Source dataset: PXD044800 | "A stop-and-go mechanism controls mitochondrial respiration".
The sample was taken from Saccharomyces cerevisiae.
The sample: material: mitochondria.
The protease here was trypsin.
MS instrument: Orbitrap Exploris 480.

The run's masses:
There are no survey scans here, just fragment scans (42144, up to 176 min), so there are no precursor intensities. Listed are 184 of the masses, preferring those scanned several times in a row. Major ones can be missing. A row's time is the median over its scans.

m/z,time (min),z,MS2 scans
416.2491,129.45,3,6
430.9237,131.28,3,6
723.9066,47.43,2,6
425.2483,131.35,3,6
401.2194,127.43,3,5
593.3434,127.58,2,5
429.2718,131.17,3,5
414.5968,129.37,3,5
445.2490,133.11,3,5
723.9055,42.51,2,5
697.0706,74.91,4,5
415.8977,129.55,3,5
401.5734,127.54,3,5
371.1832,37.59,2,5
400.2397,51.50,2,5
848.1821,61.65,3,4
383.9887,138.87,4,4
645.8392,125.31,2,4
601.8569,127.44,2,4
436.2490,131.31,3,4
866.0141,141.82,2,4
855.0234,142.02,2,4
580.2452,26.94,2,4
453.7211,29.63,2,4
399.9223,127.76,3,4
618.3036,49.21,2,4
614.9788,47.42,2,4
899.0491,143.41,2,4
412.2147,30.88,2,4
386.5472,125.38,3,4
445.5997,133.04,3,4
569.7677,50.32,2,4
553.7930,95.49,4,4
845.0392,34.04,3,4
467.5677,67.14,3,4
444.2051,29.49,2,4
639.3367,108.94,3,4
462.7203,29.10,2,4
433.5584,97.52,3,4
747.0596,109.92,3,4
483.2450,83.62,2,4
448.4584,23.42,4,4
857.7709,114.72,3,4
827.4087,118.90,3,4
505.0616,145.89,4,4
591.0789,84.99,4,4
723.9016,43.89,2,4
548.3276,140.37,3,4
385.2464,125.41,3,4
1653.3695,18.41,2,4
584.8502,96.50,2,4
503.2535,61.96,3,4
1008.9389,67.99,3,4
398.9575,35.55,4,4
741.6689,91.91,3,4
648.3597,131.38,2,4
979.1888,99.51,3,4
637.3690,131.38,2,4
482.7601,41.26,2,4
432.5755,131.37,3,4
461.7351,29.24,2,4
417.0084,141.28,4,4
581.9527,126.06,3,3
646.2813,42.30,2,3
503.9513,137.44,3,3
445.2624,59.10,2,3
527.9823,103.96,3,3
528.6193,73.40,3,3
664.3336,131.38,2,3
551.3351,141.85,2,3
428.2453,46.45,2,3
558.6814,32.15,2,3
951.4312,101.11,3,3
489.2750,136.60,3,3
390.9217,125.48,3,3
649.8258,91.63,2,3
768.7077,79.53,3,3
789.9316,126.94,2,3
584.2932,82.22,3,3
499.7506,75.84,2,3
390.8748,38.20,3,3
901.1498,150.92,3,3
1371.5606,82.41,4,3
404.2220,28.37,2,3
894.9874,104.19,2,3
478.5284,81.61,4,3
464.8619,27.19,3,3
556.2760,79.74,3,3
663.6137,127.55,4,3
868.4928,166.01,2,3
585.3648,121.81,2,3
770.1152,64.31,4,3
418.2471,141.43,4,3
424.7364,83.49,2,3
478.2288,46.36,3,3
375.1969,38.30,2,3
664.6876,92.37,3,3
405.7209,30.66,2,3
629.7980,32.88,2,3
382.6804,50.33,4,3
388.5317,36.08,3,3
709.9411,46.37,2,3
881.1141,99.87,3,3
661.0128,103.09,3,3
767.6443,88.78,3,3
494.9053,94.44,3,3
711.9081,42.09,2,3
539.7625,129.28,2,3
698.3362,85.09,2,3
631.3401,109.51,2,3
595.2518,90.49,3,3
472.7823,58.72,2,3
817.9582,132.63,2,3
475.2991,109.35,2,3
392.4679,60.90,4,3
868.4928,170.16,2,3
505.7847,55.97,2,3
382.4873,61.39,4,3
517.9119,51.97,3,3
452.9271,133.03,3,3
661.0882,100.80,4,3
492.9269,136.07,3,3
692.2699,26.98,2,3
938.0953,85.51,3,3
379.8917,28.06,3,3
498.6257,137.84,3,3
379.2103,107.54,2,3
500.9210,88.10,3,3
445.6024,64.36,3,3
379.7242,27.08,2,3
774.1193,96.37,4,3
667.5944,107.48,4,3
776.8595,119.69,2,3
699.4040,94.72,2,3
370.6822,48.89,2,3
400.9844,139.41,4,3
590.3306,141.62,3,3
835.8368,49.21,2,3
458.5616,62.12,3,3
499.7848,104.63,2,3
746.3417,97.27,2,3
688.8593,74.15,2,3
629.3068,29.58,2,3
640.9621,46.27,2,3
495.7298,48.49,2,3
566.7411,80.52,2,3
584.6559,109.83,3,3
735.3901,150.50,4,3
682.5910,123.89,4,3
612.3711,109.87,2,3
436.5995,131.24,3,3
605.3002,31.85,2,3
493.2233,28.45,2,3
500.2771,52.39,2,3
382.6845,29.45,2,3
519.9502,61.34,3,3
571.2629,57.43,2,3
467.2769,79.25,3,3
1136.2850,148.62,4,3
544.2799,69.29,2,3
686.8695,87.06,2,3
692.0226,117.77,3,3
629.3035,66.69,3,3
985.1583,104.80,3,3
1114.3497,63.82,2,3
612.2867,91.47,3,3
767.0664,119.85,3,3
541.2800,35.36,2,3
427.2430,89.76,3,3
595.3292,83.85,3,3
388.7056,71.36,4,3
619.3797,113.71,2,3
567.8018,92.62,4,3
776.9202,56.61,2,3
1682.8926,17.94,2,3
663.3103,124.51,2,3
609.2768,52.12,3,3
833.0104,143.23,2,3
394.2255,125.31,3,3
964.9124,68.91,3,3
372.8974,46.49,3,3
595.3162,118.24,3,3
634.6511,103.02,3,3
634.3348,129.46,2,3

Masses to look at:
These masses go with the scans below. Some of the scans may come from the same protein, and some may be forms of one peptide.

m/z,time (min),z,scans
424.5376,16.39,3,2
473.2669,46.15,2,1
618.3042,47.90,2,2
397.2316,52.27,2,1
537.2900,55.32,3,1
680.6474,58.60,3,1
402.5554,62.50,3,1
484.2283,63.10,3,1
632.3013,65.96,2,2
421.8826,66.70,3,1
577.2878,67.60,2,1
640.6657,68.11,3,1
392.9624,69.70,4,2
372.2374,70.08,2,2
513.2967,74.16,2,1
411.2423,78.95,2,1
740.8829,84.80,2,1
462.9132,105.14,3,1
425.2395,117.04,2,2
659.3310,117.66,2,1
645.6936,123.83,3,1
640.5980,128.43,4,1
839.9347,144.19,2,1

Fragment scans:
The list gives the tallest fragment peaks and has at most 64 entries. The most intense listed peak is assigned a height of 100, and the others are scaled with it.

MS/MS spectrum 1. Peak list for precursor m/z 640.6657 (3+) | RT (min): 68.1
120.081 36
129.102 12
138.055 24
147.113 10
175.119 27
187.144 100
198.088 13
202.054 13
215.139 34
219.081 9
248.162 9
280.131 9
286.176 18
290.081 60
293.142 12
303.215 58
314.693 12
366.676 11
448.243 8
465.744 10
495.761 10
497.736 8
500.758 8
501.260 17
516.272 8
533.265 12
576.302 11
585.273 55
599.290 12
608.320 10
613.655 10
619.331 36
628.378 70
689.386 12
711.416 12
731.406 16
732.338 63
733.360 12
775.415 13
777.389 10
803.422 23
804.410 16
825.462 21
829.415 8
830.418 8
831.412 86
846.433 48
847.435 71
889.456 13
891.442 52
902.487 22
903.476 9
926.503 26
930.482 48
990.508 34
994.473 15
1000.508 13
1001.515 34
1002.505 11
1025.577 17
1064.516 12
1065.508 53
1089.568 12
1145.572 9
First choice: RANNEFVVTNM[Oxidation]PLDKR [99%]
Interpreted peaks:
120.081: immonium F
175.119: y1
293.142: b5^2+
303.215: y2
314.693: y5^2+
366.676: b6^2+
465.744: b8^2+
495.761: y8^2+
516.272: b9^2+
585.273: b5
619.331: prec-CH4SO^3+
628.378: y5
711.416: y6-CH4SO
732.338: b6
775.415: y6
803.422: a7
825.462: y7-CH4SO
831.412: b7
889.456: y7
902.487: a8
926.503: y8-CH4SO
930.482: b8
990.508: y8
1025.577: y9-CH4SO
1089.568: y9
1145.572: b10

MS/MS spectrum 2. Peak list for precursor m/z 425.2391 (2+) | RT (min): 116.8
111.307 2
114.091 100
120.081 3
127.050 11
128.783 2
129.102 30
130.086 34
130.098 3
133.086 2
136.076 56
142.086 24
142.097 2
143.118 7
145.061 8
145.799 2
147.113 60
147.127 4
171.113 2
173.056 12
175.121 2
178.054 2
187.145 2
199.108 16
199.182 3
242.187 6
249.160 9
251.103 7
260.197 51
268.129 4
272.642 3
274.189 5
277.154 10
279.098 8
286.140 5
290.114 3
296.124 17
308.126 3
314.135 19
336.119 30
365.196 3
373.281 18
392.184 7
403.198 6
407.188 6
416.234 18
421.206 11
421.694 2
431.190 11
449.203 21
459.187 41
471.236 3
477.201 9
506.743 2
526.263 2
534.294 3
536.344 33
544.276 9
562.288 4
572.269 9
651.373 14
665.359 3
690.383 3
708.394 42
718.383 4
First choice: [Formyl]-IGDYILK [85%]
Interpreted peaks:
114.091: a1
129.102: y1-H2O
130.086: y1-NH3
136.076: immonium Y
142.086: b1
145.061: int(GD-CO)
147.113: y1
171.113: a2
173.056: int(GD)
199.108: b2
242.187: y2-H2O
249.160: int(YI-CO)
251.103: int(DY-CO)
260.197: y2
277.154: int(YI)
279.098: int(DY)
286.140: a3
296.124: b3-H2O
314.135: b3
336.119: int(GDY)
373.281: y3
392.184: int(DYI)
416.234: prec-H2O^2+
449.203: a4
459.187: b4-H2O
477.201: b4
536.344: y4
572.269: b5-H2O
651.373: y5
690.383: y6-H2O
708.394: y6

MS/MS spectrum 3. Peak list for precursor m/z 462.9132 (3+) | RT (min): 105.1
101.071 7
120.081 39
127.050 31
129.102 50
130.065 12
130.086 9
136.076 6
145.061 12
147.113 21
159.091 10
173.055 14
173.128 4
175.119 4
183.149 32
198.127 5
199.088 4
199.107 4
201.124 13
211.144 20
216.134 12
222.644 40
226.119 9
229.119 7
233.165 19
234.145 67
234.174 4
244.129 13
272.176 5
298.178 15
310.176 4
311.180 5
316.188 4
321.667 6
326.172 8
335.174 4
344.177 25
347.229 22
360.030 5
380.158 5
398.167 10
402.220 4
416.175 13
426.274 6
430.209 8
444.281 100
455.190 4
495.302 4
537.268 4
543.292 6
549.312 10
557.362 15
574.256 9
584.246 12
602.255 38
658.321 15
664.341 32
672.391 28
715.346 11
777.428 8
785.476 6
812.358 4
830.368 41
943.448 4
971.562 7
First choice: GDDKWIDLPISK [99%]
Interpreted peaks:
129.102: y1-H2O
130.086: y1-NH3
145.061: a2
147.113: y1
159.091: immonium W
173.055: b2
173.128: int(IS-CO)
183.149: int(LP-CO)
201.124: int(IS)
211.144: int(LP)
216.134: y2-H2O
222.644: y4^2+
229.119: int(ID)
234.145: y2
244.129: int(DK)
298.178: int(PIS)
326.172: int(DLP)
347.229: y3
398.167: b4-H2O
416.175: b4
426.274: y4-H2O
430.209: int(DKW)
444.281: y4
543.292: int(DKWI)
557.362: y5
584.246: b5-H2O
602.255: b5
672.391: y6
715.346: b6
785.476: y7
812.358: b7-H2O
830.368: b7
943.448: b8
971.562: y8

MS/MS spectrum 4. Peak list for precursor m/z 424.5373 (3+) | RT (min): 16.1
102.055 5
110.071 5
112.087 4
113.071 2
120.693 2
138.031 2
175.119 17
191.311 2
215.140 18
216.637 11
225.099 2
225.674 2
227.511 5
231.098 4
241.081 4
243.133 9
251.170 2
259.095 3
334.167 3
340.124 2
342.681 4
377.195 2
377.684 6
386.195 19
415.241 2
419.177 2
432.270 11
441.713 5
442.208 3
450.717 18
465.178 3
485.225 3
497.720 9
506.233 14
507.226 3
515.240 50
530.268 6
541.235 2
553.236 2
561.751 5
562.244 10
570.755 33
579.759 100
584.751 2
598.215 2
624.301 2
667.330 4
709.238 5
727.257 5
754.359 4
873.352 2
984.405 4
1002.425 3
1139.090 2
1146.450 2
First choice: IEEESHDTRR [99%]
Interpreted peaks:
102.055: immonium E
110.071: immonium H
112.087: immonium R-NH3
175.119: y1
215.140: a2
216.637: y3^2+
225.099: int(SH)
231.098: int(EE-CO)
241.081: int(EE-H2O)
243.133: b2
259.095: int(EE)
334.167: y5-NH3^2+
340.124: int(SHD)
342.681: y5^2+
377.195: y6-H2O^2+
377.684: y6-NH3^2+
386.195: y6^2+
415.241: y3-NH3
432.270: y3
441.713: y7-H2O^2+
442.208: y7-NH3^2+
450.717: y7^2+
506.233: y8-H2O^2+
515.240: y8^2+
530.268: y4-NH3
570.755: y9-H2O^2+
579.759: y9^2+
667.330: y5-NH3
754.359: y6-NH3

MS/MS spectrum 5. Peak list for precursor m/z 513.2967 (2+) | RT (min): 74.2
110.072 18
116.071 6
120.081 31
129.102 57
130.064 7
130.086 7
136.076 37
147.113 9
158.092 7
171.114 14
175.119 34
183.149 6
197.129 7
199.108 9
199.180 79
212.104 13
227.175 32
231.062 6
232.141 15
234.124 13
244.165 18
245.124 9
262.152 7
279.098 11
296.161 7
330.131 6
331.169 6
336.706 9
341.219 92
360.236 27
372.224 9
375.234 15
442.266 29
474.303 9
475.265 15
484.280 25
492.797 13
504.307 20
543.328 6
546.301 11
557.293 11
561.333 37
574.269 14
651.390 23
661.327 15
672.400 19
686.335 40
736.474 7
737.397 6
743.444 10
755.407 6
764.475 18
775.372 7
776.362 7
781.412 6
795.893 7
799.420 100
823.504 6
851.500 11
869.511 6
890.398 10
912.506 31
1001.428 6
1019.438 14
First choice: ILLEDTPPK [99%]
Interpreted peaks:
129.102: y1-H2O
130.086: y1-NH3
147.113: y1
199.180: a2
227.175: b2
244.165: y2
296.161: int(TPP)
341.219: y3
442.266: y4
557.293: y5
686.335: y6
781.412: y7-H2O
799.420: y7
912.506: y8

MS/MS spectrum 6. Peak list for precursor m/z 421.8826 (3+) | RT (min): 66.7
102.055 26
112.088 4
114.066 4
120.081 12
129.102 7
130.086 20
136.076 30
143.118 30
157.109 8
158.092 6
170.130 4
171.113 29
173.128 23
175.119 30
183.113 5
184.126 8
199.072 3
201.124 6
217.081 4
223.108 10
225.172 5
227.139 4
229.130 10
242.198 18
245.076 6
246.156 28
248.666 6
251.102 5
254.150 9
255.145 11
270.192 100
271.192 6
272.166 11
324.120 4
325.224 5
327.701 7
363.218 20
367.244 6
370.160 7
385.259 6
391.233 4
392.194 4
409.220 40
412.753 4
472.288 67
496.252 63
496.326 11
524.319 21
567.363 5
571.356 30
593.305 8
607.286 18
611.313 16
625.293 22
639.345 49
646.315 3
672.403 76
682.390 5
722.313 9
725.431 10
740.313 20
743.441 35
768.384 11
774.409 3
First choice: not identified

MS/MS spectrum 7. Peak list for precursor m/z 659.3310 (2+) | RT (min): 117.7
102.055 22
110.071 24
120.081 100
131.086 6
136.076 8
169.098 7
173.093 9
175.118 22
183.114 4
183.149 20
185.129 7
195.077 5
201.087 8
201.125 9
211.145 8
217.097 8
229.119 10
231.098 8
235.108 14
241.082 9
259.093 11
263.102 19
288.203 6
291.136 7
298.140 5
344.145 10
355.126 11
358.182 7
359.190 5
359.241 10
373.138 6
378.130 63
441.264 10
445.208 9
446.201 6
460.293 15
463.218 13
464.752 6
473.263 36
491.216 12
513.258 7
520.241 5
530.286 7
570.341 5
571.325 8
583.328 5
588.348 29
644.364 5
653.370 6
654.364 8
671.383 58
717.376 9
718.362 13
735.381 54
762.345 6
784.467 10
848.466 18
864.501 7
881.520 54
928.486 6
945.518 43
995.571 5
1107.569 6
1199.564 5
First choice: EENPIM[Oxidation]QTALR [90%]
Interpreted peaks:
102.055: a1
175.118: y1
231.098: a2
241.082: b2-H2O
259.093: b2
288.203: y2
355.126: b3-H2O
358.182: int(PIM[Oxidation])
359.190: y6-H2O^2+
359.241: y3
373.138: b3
441.264: y8-CH4SO^2+
460.293: y4
464.752: y8-NH3^2+
473.263: y8^2+
530.286: y9^2+
570.341: y5-H2O
571.325: y5-NH3
588.348: y5
671.383: y6-CH4SO
717.376: y6-H2O
718.362: y6-NH3
735.381: y6
784.467: y7-CH4SO
848.466: y7
881.520: y8-CH4SO
928.486: y8-NH3
945.518: y8
995.571: y9-CH4SO

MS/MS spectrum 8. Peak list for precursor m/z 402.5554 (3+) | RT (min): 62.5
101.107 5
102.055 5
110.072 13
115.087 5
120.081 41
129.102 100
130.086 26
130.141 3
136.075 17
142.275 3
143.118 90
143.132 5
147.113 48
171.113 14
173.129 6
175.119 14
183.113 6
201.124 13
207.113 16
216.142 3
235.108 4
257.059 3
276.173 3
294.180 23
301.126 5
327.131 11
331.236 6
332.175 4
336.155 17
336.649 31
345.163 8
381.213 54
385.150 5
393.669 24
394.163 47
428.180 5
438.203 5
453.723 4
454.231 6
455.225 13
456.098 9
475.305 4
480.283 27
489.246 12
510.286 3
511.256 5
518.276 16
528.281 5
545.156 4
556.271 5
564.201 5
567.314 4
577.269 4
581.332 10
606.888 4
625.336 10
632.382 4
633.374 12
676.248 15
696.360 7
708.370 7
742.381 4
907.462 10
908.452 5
First choice: GLKPNDTVSFK [99%]
Interpreted peaks:
101.107: immonium K
120.081: immonium F
129.102: y1-H2O
130.086: y1-NH3
143.118: a2
147.113: y1
171.113: b2
173.129: int(TV-CO)
183.113: int(TV-H2O)
201.124: int(TV)
207.113: int(SF-CO)
235.108: int(SF)
276.173: y2-H2O
294.180: y2
327.131: int(PND)
381.213: y3
428.180: int(PNDT)
454.231: y8^2+
455.225: int(KPND)
480.283: y4
518.276: y9^2+
581.332: y5
625.336: b6
696.360: y6
708.370: b7-H2O
907.462: y8

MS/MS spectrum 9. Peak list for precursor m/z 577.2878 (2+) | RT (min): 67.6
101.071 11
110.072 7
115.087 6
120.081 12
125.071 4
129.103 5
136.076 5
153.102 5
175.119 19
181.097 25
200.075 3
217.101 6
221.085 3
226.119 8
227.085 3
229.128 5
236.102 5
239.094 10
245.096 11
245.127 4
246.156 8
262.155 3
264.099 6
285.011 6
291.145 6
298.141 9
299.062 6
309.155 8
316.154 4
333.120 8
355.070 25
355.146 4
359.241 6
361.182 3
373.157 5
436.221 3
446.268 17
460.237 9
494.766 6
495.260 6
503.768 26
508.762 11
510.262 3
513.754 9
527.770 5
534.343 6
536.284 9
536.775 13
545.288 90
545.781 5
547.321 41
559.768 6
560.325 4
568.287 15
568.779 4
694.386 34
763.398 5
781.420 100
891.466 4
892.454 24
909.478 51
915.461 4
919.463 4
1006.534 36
First choice: M[Oxidation]PQSFTSIAR [99%]
Interpreted peaks:
101.071: immonium Q
120.081: immonium F
175.119: y1
181.097: b2-CH4SO
217.101: a2
226.119: int(PQ)
227.085: b2-H2O
229.128: y2-NH3
245.096: b2
246.156: y2
309.155: b3-CH4SO
355.146: b3-H2O
359.241: y3
373.157: b3
446.268: y4
494.766: y9-H2O^2+
495.260: y9-NH3^2+
503.768: y9^2+
545.288: prec-CH4SO^2+
547.321: y5
568.287: prec-H2O^2+
568.779: prec-NH3^2+
694.386: y6
781.420: y7
891.466: y8-H2O
892.454: y8-NH3
909.478: y8
915.461: b9-CH4SO
1006.534: y9

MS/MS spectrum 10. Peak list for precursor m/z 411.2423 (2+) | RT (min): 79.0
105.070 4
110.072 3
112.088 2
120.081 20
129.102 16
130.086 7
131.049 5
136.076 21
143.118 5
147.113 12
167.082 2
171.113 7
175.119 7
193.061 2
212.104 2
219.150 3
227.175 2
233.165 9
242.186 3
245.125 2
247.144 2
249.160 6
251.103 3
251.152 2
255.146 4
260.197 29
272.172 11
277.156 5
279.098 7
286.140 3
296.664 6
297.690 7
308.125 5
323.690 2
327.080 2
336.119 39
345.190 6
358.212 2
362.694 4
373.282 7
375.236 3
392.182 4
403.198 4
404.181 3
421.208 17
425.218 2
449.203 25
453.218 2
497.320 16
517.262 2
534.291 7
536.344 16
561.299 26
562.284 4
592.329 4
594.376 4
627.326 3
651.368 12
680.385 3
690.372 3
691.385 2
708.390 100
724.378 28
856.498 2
Compared with scan 2, the neutral mass is about 27.99 Da lighter. The peaks in common include that scan's y1, y2, y3, y4, y5 and y6. Shifted by that mass: scan 2's b2 to 171.113, b3 to 286.140, b4 to 449.203.
First choice: IGDYILK [99%]
Interpreted peaks:
129.102: y1-H2O
130.086: y1-NH3
136.076: immonium Y
143.118: a2
147.113: y1
171.113: b2
227.175: int(IL)
242.186: y2-H2O
249.160: int(YI-CO)
251.103: int(DY-CO)
260.197: y2
277.156: int(YI)
279.098: int(DY)
286.140: b3
336.119: int(GDY)
373.282: y3
392.182: int(DYI)
421.208: a4
449.203: b4
534.291: a5
536.344: y4
562.284: b5
651.368: y5
708.390: y6

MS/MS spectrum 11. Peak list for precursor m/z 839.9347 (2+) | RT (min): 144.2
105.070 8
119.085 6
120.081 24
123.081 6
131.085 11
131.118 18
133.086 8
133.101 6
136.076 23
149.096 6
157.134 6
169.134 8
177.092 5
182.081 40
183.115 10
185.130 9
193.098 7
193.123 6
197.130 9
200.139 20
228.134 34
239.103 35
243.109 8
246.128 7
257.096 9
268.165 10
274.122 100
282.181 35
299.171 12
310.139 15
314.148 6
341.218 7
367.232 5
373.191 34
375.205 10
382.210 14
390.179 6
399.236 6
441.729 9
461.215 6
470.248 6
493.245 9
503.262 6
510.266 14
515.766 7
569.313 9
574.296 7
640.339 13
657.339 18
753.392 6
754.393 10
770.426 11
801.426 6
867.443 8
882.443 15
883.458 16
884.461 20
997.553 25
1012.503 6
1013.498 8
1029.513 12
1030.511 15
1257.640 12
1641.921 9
First choice: LC[Carbamidomethyl]VPVANQFINLAGY [99%]
Interpreted peaks:
120.081: immonium F
136.076: immonium Y
157.134: int(LA-CO)
169.134: int(VP-CO)
182.081: y1
185.130: int(LA)
197.130: int(VP)
200.139: int(IN-CO)
228.134: int(IN)
239.103: y2
243.109: int(NQ)
246.128: a2
268.165: int(PVA)
274.122: b2
299.171: int(NLA)
310.139: y3
314.148: int(ANQ)
341.218: int(INL)
367.232: int(VPVA)
373.191: b3
375.205: int(FIN)
382.210: int(PVAN)
390.179: int(NQF)
461.215: int(ANQF)
470.248: b4
503.262: int(NQFI)
510.266: int(PVANQ)
569.313: b5
640.339: b6
657.339: int(PVANQF)
754.393: b7
882.443: b8
1012.503: b9-NH3
1029.513: b9

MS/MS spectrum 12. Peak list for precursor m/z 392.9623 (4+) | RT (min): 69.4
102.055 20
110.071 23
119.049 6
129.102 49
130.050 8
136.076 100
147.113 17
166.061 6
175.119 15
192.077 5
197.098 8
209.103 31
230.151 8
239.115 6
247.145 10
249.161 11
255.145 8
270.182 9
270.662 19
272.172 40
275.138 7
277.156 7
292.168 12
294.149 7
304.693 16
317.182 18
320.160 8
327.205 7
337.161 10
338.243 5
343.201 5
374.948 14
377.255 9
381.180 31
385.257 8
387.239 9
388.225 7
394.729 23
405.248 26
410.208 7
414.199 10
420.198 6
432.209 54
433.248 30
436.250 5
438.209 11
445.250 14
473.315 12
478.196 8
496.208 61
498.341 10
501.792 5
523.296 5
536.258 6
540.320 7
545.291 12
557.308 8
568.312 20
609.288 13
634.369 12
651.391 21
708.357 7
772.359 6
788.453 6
First choice: AHQTELTHH[Oxidation]LLPR [70%]
Interpreted peaks:
102.055: immonium E
110.071: immonium H
175.119: y1
209.103: b2
255.145: y2-NH3
272.172: y2
337.161: b3
385.257: y3
394.729: y6^2+
420.198: b4-H2O
436.250: y7-H2O^2+
438.209: b4
445.250: y7^2+
498.341: y4
501.792: y8^2+
536.258: b9^2+
557.308: y9-H2O^2+
634.369: y5-NH3
651.391: y5
788.453: y6

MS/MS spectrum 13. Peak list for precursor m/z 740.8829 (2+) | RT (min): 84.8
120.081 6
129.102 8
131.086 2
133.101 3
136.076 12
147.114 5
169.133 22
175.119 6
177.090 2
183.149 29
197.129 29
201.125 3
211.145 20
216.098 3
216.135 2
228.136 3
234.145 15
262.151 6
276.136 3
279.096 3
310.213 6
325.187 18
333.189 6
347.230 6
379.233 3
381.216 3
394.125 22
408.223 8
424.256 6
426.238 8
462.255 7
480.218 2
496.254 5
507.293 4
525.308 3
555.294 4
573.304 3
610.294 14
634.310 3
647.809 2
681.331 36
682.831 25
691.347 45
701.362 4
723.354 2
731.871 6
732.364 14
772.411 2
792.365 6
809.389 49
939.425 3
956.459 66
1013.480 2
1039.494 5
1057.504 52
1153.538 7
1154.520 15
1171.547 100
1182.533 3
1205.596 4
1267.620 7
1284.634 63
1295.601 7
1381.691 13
First choice: VPLNTFQANYASR [99%]
Interpreted peaks:
120.081: immonium F
136.076: immonium Y
169.133: a2
175.119: y1
183.149: int(PL-CO)
197.129: b2
211.145: int(PL)
216.098: int(NT)
228.136: int(LN)
262.151: y2
276.136: int(FQ)
310.213: b3
325.187: int(PLN)
333.189: y3
424.256: b4
426.238: int(PLNT)
496.254: y4
507.293: b5-H2O
525.308: b5
573.304: int(PLNTF)
610.294: y5
634.310: y11-NH3^2+
681.331: y6
682.831: y12-NH3^2+
691.347: y12^2+
701.362: int(PLNTFQ)
731.871: prec-H2O^2+
732.364: prec-NH3^2+
792.365: y7-NH3
809.389: y7
939.425: y8-NH3
956.459: y8
1039.494: y9-H2O
1057.504: y9
1153.538: y10-H2O
1154.520: y10-NH3
1171.547: y10
1267.620: y11-NH3
1284.634: y11
1381.691: y12

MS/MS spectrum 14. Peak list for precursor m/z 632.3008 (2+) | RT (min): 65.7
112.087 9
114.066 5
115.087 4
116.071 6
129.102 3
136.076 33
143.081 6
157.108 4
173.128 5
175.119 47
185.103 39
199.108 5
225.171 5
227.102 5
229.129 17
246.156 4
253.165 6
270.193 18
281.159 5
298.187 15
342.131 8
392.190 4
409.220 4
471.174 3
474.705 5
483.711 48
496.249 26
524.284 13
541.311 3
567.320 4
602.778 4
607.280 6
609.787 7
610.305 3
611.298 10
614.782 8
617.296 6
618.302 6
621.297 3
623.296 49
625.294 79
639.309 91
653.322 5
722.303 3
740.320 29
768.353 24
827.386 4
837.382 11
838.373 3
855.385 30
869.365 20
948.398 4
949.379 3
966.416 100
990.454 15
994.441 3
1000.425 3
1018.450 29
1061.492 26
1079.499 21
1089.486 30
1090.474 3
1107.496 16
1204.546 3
First choice: [Formyl]-RLPEDESYAR [90%]
Interpreted peaks:
112.087: immonium R-NH3
136.076: immonium Y
157.108: a1
175.119: y1
185.103: b1
199.108: int(PE-CO)
227.102: int(PE)
229.129: y2-NH3
246.156: y2
270.193: a2
281.159: b2-NH3
298.187: b2
342.131: int(PED)
392.190: y3-NH3
409.220: y3
471.174: int(PEDE)
474.705: y8-H2O^2+
483.711: y8^2+
496.249: y4
524.284: b4
607.280: y5-H2O
621.297: b5-H2O
623.296: prec-H2O^2+
625.294: y5
639.309: b5
722.303: y6-H2O
740.320: y6
768.353: b6
827.386: a7
837.382: b7-H2O
855.385: b7
869.365: y7
948.398: y8-H2O
966.416: y8
990.454: a8
1018.450: b8
1061.492: y9-H2O
1079.499: y9
1089.486: b9

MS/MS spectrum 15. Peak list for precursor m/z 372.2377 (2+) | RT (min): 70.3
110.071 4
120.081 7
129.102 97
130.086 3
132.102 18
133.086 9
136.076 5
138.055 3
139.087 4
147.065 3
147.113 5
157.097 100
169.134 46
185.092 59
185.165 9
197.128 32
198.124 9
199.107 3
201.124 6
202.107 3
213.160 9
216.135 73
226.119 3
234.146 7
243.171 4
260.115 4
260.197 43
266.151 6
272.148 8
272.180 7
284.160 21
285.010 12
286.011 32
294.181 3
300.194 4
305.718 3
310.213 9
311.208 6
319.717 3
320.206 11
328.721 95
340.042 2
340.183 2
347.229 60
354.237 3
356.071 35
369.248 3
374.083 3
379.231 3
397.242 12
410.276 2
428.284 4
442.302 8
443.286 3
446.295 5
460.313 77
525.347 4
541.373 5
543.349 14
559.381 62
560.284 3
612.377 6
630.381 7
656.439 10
First choice: SPVLSKL [99%]
Interpreted peaks:
132.102: y1
157.097: a2
169.134: int(PV-CO)
185.092: b2
185.165: int(VL-CO)
197.128: int(PV)
198.124: int(SK-H2O)
201.124: int(LS)
213.160: int(VL)
216.135: int(SK)
243.171: y2-NH3
260.197: y2
266.151: b3-H2O
284.160: b3
300.194: int(VLS)
310.213: int(PVL)
319.717: y6-H2O^2+
320.206: y6-NH3^2+
328.721: y6^2+
347.229: y3
369.248: a4
379.231: b4-H2O
397.242: b4
428.284: int(VLSK)
442.302: y4-H2O
443.286: y4-NH3
460.313: y4
541.373: y5-H2O
559.381: y5
612.377: b6
656.439: y6

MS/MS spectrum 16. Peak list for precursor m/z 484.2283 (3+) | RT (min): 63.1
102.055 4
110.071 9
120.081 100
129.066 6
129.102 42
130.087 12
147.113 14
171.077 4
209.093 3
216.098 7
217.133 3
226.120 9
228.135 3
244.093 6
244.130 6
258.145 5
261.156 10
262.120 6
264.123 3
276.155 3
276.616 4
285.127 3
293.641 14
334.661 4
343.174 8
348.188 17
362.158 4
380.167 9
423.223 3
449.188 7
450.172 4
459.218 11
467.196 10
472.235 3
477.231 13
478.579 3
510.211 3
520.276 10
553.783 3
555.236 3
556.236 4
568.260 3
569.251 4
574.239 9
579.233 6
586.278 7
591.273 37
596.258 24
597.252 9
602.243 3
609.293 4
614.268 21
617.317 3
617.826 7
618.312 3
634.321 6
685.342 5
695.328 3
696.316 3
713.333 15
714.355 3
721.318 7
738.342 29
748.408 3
First choice: NQHSFVFNESNK [95%]
Interpreted peaks:
102.055: immonium E
110.071: immonium H
120.081: immonium F
129.102: y1-H2O
130.087: y1-NH3
147.113: y1
216.098: int(NE-CO)
244.093: int(NE)
244.130: y2-NH3
261.156: y2
262.120: int(FN)
348.188: y3
362.158: b3-H2O
380.167: b3
449.188: b4-H2O
450.172: b4-NH3
459.218: y4-H2O
467.196: b4
477.231: y4
591.273: y5
596.258: b5-H2O
614.268: b5
685.342: a6
695.328: b6-H2O
696.316: b6-NH3
713.333: b6
721.318: y6-NH3
738.342: y6

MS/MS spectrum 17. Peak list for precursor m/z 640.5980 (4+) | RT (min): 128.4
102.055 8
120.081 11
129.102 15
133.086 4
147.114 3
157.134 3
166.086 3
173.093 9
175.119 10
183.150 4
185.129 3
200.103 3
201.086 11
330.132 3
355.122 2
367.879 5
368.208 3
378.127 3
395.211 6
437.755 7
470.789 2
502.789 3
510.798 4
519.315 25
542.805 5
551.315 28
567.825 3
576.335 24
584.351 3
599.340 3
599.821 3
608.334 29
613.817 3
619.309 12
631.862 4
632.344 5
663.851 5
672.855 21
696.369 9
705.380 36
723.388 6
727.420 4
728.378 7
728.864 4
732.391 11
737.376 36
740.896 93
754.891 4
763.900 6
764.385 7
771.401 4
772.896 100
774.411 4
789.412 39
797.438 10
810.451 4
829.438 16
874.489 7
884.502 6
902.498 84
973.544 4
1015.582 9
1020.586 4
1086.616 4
First choice: LGLKFDDLIAEENPIM[Oxidation]QTALRR [90%]
Interpreted peaks:
102.055: immonium E
120.081: immonium F
157.134: int(IA-CO)
173.093: int(TA)
175.119: y1
185.129: int(IA)
201.086: int(AE)
330.132: int(AEE)
367.879: y9^3+
378.127: int(FDD)
395.211: b7^2+
470.789: y8-CH4SO^2+
502.789: y8^2+
519.315: y9-CH4SO^2+
542.805: y9-NH3^2+
551.315: y9^2+
599.821: b11-NH3^2+
608.334: b11^2+
663.851: b12-H2O^2+
672.855: b12^2+
705.380: y12-CH4SO^2+
727.420: y6-NH3
728.378: y12-H2O^2+
728.864: y12-NH3^2+
737.376: y12^2+
740.896: y13-CH4SO^2+
764.385: y13-NH3^2+
771.401: b7-H2O
772.896: y13^2+
789.412: b7
797.438: y14-CH4SO^2+
829.438: y14^2+
902.498: b8
1015.582: b9
1086.616: b10

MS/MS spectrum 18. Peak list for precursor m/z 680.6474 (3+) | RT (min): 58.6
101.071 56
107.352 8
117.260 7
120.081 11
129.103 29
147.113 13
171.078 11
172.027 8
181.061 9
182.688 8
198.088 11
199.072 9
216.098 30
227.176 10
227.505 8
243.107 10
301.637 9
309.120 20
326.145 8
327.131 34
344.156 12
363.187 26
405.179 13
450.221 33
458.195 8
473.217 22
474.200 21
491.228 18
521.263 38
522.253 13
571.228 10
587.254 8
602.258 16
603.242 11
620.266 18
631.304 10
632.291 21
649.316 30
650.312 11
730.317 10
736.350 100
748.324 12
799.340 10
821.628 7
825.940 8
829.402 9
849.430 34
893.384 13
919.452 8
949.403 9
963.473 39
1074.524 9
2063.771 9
First choice: QSQFEQSNQNLSQASSEK [99%]
Interpreted peaks:
101.071: a1
120.081: immonium F
129.103: y1-H2O
147.113: y1
198.088: b2-H2O
199.072: b2-NH3
216.098: b2
243.107: int(NQ)
326.145: b3-H2O
327.131: b3-NH3
344.156: b3
363.187: y3
405.179: int(QFE)
450.221: y4
473.217: b4-H2O
474.200: b4-NH3
491.228: b4
521.263: y5
602.258: b5-H2O
603.242: b5-NH3
620.266: b5
631.304: y6-H2O
632.291: y6-NH3
649.316: y6
730.317: b6-H2O
736.350: y7
748.324: b6
849.430: y8
949.403: b8
963.473: y9
1074.524: y10-NH3

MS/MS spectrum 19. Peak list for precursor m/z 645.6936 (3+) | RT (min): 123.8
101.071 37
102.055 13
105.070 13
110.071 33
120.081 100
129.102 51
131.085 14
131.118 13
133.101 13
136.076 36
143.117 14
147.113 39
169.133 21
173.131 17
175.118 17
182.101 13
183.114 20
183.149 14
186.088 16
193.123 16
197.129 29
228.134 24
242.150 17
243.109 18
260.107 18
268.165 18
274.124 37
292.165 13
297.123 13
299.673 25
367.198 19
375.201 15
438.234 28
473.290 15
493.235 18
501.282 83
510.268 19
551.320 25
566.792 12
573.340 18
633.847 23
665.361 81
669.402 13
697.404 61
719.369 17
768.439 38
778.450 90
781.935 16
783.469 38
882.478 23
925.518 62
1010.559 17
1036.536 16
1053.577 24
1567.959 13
First choice: KLC[Carbamidomethyl]VPVANQFINLAGYK [90%]
Interpreted peaks:
101.071: immonium Q
120.081: immonium F
129.102: y1-H2O
136.076: immonium Y
147.113: y1
169.133: int(VP-CO)
186.088: int(AN)
197.129: int(VP)
228.134: int(IN)
242.150: int(LAG)
243.109: int(NQ)
260.107: int(C[Carbamidomethyl]V)
268.165: int(PVA)
274.124: int(LC[Carbamidomethyl])
292.165: y2-H2O
299.673: b5^2+
367.198: y3
375.201: int(FIN)
438.234: y4
473.290: a4
501.282: b4
510.268: int(PVANQ)
551.320: y5
665.361: y6
697.404: b6
768.439: b7
778.450: y7
882.478: b8
925.518: y8
1010.559: b9
1036.536: y9-NH3
1053.577: y9

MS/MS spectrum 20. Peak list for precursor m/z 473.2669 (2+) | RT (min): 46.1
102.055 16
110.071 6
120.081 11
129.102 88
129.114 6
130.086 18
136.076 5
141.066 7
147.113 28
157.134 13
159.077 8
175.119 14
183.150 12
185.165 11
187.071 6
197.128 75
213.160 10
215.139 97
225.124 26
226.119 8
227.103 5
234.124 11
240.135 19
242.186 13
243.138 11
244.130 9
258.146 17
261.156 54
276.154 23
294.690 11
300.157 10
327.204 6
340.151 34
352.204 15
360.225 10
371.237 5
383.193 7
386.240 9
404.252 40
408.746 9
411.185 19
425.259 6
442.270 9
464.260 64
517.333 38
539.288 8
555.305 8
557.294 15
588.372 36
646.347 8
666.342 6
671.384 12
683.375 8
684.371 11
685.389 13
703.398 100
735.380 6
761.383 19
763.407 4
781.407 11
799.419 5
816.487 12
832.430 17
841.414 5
First choice: ELDALKEK [99%]
Interpreted peaks:
102.055: a1
129.102: y1-H2O
130.086: y1-NH3
147.113: y1
159.077: int(DA-CO)
187.071: int(DA)
215.139: a2
225.124: b2-H2O
242.186: int(LK)
243.138: b2
258.146: y2-H2O
276.154: y2
294.690: y5^2+
300.157: int(LDA)
340.151: b3-H2O
352.204: y6^2+
386.240: y3-H2O
404.252: y3
408.746: y7^2+
411.185: b4-H2O
442.270: int(ALKE)
464.260: prec-H2O^2+
517.333: y4
588.372: y5
685.389: y6-H2O
703.398: y6
781.407: b7-H2O
799.419: b7
816.487: y7

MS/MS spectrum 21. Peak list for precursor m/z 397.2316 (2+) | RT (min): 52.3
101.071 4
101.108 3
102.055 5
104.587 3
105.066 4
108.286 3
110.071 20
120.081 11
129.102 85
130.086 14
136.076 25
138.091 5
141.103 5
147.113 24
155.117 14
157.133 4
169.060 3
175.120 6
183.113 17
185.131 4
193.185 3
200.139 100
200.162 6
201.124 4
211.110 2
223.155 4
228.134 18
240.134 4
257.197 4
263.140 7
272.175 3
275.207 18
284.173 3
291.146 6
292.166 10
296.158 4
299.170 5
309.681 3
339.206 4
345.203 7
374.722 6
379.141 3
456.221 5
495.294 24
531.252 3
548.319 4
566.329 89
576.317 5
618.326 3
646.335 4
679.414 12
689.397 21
First choice: NLAGYKK [98%]
Interpreted peaks:
101.108: immonium K
129.102: y1-H2O
130.086: y1-NH3
136.076: immonium Y
147.113: y1
200.139: a2
211.110: b2-NH3
228.134: b2
257.197: y2-H2O
275.207: y2
292.166: int(YK)
299.170: b3
495.294: y4
566.329: y5
679.414: y6

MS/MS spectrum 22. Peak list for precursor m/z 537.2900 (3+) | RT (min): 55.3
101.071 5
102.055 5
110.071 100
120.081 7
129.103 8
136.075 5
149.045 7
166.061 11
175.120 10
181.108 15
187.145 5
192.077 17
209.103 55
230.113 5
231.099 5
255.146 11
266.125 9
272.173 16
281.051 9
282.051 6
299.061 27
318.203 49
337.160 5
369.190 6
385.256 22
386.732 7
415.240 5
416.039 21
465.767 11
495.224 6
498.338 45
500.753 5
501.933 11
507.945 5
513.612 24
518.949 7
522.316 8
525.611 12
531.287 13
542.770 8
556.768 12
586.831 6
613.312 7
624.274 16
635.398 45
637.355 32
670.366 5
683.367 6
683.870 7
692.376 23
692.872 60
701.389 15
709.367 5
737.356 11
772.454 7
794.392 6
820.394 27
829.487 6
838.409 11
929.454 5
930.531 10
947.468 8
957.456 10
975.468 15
First choice: AHQTE[Carbamidomethyl]LTHHLLPR [60%]; AHQTELTH[Carbamidomethyl]HLLPR [15%]
Interpreted peaks, taking the likeliest candidate:
101.071: immonium Q
110.071: immonium H
175.120: y1
181.108: a2
209.103: b2
230.113: int(QT)
255.146: y2-NH3
266.125: int(HQ)
272.173: y2
318.203: y5^2+
337.160: b3
369.190: b6^2+
385.256: y3
386.732: y6^2+
498.338: y4
513.612: y12^3+
531.287: prec-H2O^3+
556.768: b9^2+
586.831: y9^2+
613.312: b10^2+
624.274: b5
635.398: y5
637.355: y10^2+
692.376: y11-H2O^2+
692.872: y11-NH3^2+
701.389: y11^2+
709.367: b12-H2O^2+
737.356: b6
772.454: y6
820.394: b7-H2O
838.409: b7
947.468: a8
957.456: b8-H2O
975.468: b8

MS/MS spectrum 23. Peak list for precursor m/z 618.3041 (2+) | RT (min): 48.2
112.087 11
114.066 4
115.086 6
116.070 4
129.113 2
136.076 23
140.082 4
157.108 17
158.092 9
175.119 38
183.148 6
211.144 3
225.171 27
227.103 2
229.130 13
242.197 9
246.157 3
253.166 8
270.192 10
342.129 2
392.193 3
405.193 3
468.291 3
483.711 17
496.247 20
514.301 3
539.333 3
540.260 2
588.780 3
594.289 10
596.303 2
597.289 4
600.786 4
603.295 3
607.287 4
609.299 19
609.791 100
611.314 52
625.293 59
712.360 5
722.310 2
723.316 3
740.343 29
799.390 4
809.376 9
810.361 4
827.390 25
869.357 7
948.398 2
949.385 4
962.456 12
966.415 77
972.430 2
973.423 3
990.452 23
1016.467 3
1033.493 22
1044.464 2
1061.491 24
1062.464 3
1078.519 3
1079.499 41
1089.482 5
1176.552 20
Relative to scan 14, this peptide measures about 27.99 Da lighter. Shared peaks include scan 14's y1, y2, y4, y5, y7, y8, y8^2+ and y9. Shifted by that mass: that scan's b2 to 270.192, b5 to 611.314, b7 to 827.390, b8 to 990.452, b9 to 1061.491.
First choice: RLPEDESYAR [99%]
Interpreted peaks:
112.087: immonium R-NH3
129.113: a1
136.076: immonium Y
157.108: y1-H2O
158.092: y1-NH3
175.119: y1
183.148: int(LP-CO)
211.144: int(LP)
227.103: int(PE)
229.130: y2-NH3
242.197: a2
246.157: y2
253.166: b2-NH3
270.192: b2
342.129: int(PED)
392.193: y3-NH3
405.193: b7-H2O^2+
483.711: y8^2+
496.247: y4
594.289: b5-NH3
607.287: y5-H2O
609.299: prec-H2O^2+
609.791: prec-NH3^2+
611.314: b5
625.293: y5
722.310: y6-H2O
799.390: a7
809.376: b7-H2O
810.361: b7-NH3
827.390: b7
869.357: y7
948.398: y8-H2O
949.385: y8-NH3
962.456: a8
966.415: y8
973.423: b8-NH3
990.452: b8
1033.493: a9
1044.464: b9-NH3
1061.491: b9
1062.464: y9-NH3
1079.499: y9

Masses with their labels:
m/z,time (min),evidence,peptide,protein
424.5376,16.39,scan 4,IEEESHDTRR,MCR1
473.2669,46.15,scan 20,ELDALKEK,MCR1
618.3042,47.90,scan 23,RLPEDESYAR,QCR7
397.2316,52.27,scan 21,NLAGYKK,QCR7
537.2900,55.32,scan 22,AHQTE[Carbamidomethyl]LTHHLLPR (uncertain),"QCR7, if the peptide is right"
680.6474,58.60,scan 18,QSQFEQSNQNLSQASSEK,COX20
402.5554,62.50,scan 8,GLKPNDTVSFK,MCR1
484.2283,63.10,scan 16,NQHSFVFNESNK,MCR1
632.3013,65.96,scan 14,[Formyl]-RLPEDESYAR,QCR7
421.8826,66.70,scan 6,unknown,-
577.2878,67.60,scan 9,M[Oxidation]PQSFTSIAR,QCR7
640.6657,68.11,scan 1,RANNEFVVTNM[Oxidation]PLDKR,YBL059W
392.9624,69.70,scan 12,AHQTELTHH[Oxidation]LLPR (uncertain),"QCR7, if the peptide is right"
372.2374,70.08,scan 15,SPVLSKL,QCR7
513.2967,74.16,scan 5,ILLEDTPPK,COX20
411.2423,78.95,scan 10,IGDYILK,QCR7
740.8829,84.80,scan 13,VPLNTFQANYASR,YBL059W
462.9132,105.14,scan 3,GDDKWIDLPISK,MCR1
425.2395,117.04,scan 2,[Formyl]-IGDYILK,QCR7
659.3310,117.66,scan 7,EENPIM[Oxidation]QTALR,QCR7
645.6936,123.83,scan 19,KLC[Carbamidomethyl]VPVANQFINLAGYK,QCR7
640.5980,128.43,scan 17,LGLKFDDLIAEENPIM[Oxidation]QTALRR,QCR7
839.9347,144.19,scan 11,LC[Carbamidomethyl]VPVANQFINLAGY,QCR7

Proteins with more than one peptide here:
- Scans 1 and 13: 2 peptides of Uncharacterized protein YBL059W (YBL059W, P34224). These scans cover residues 96-108 and 160-175 of its 193 residues.
- Scans 2, 7, 9, 10, 11, 14, 15, 17, 19, 21 and 23: 9 peptides of Cytochrome b-c1 complex subunit 7, mitochondrial (QCR7, P00128). These scans cover residues 1-71 of its 127 residues. Scans 12 and 22 may belong here too.
- Scans 3, 4, 8, 16 and 20: 5 peptides of NADH-cytochrome b5 reductase 2 (MCR1, P36060). These scans cover residues 34-45, 49-70, 136-146 and 208-215 of its 302 residues.
- Scans 5 and 18: 2 peptides of Cytochrome c oxidase assembly protein COX20, mitochondrial (COX20, Q04935). These scans cover residues 38-46 and 182-199 of its 205 residues.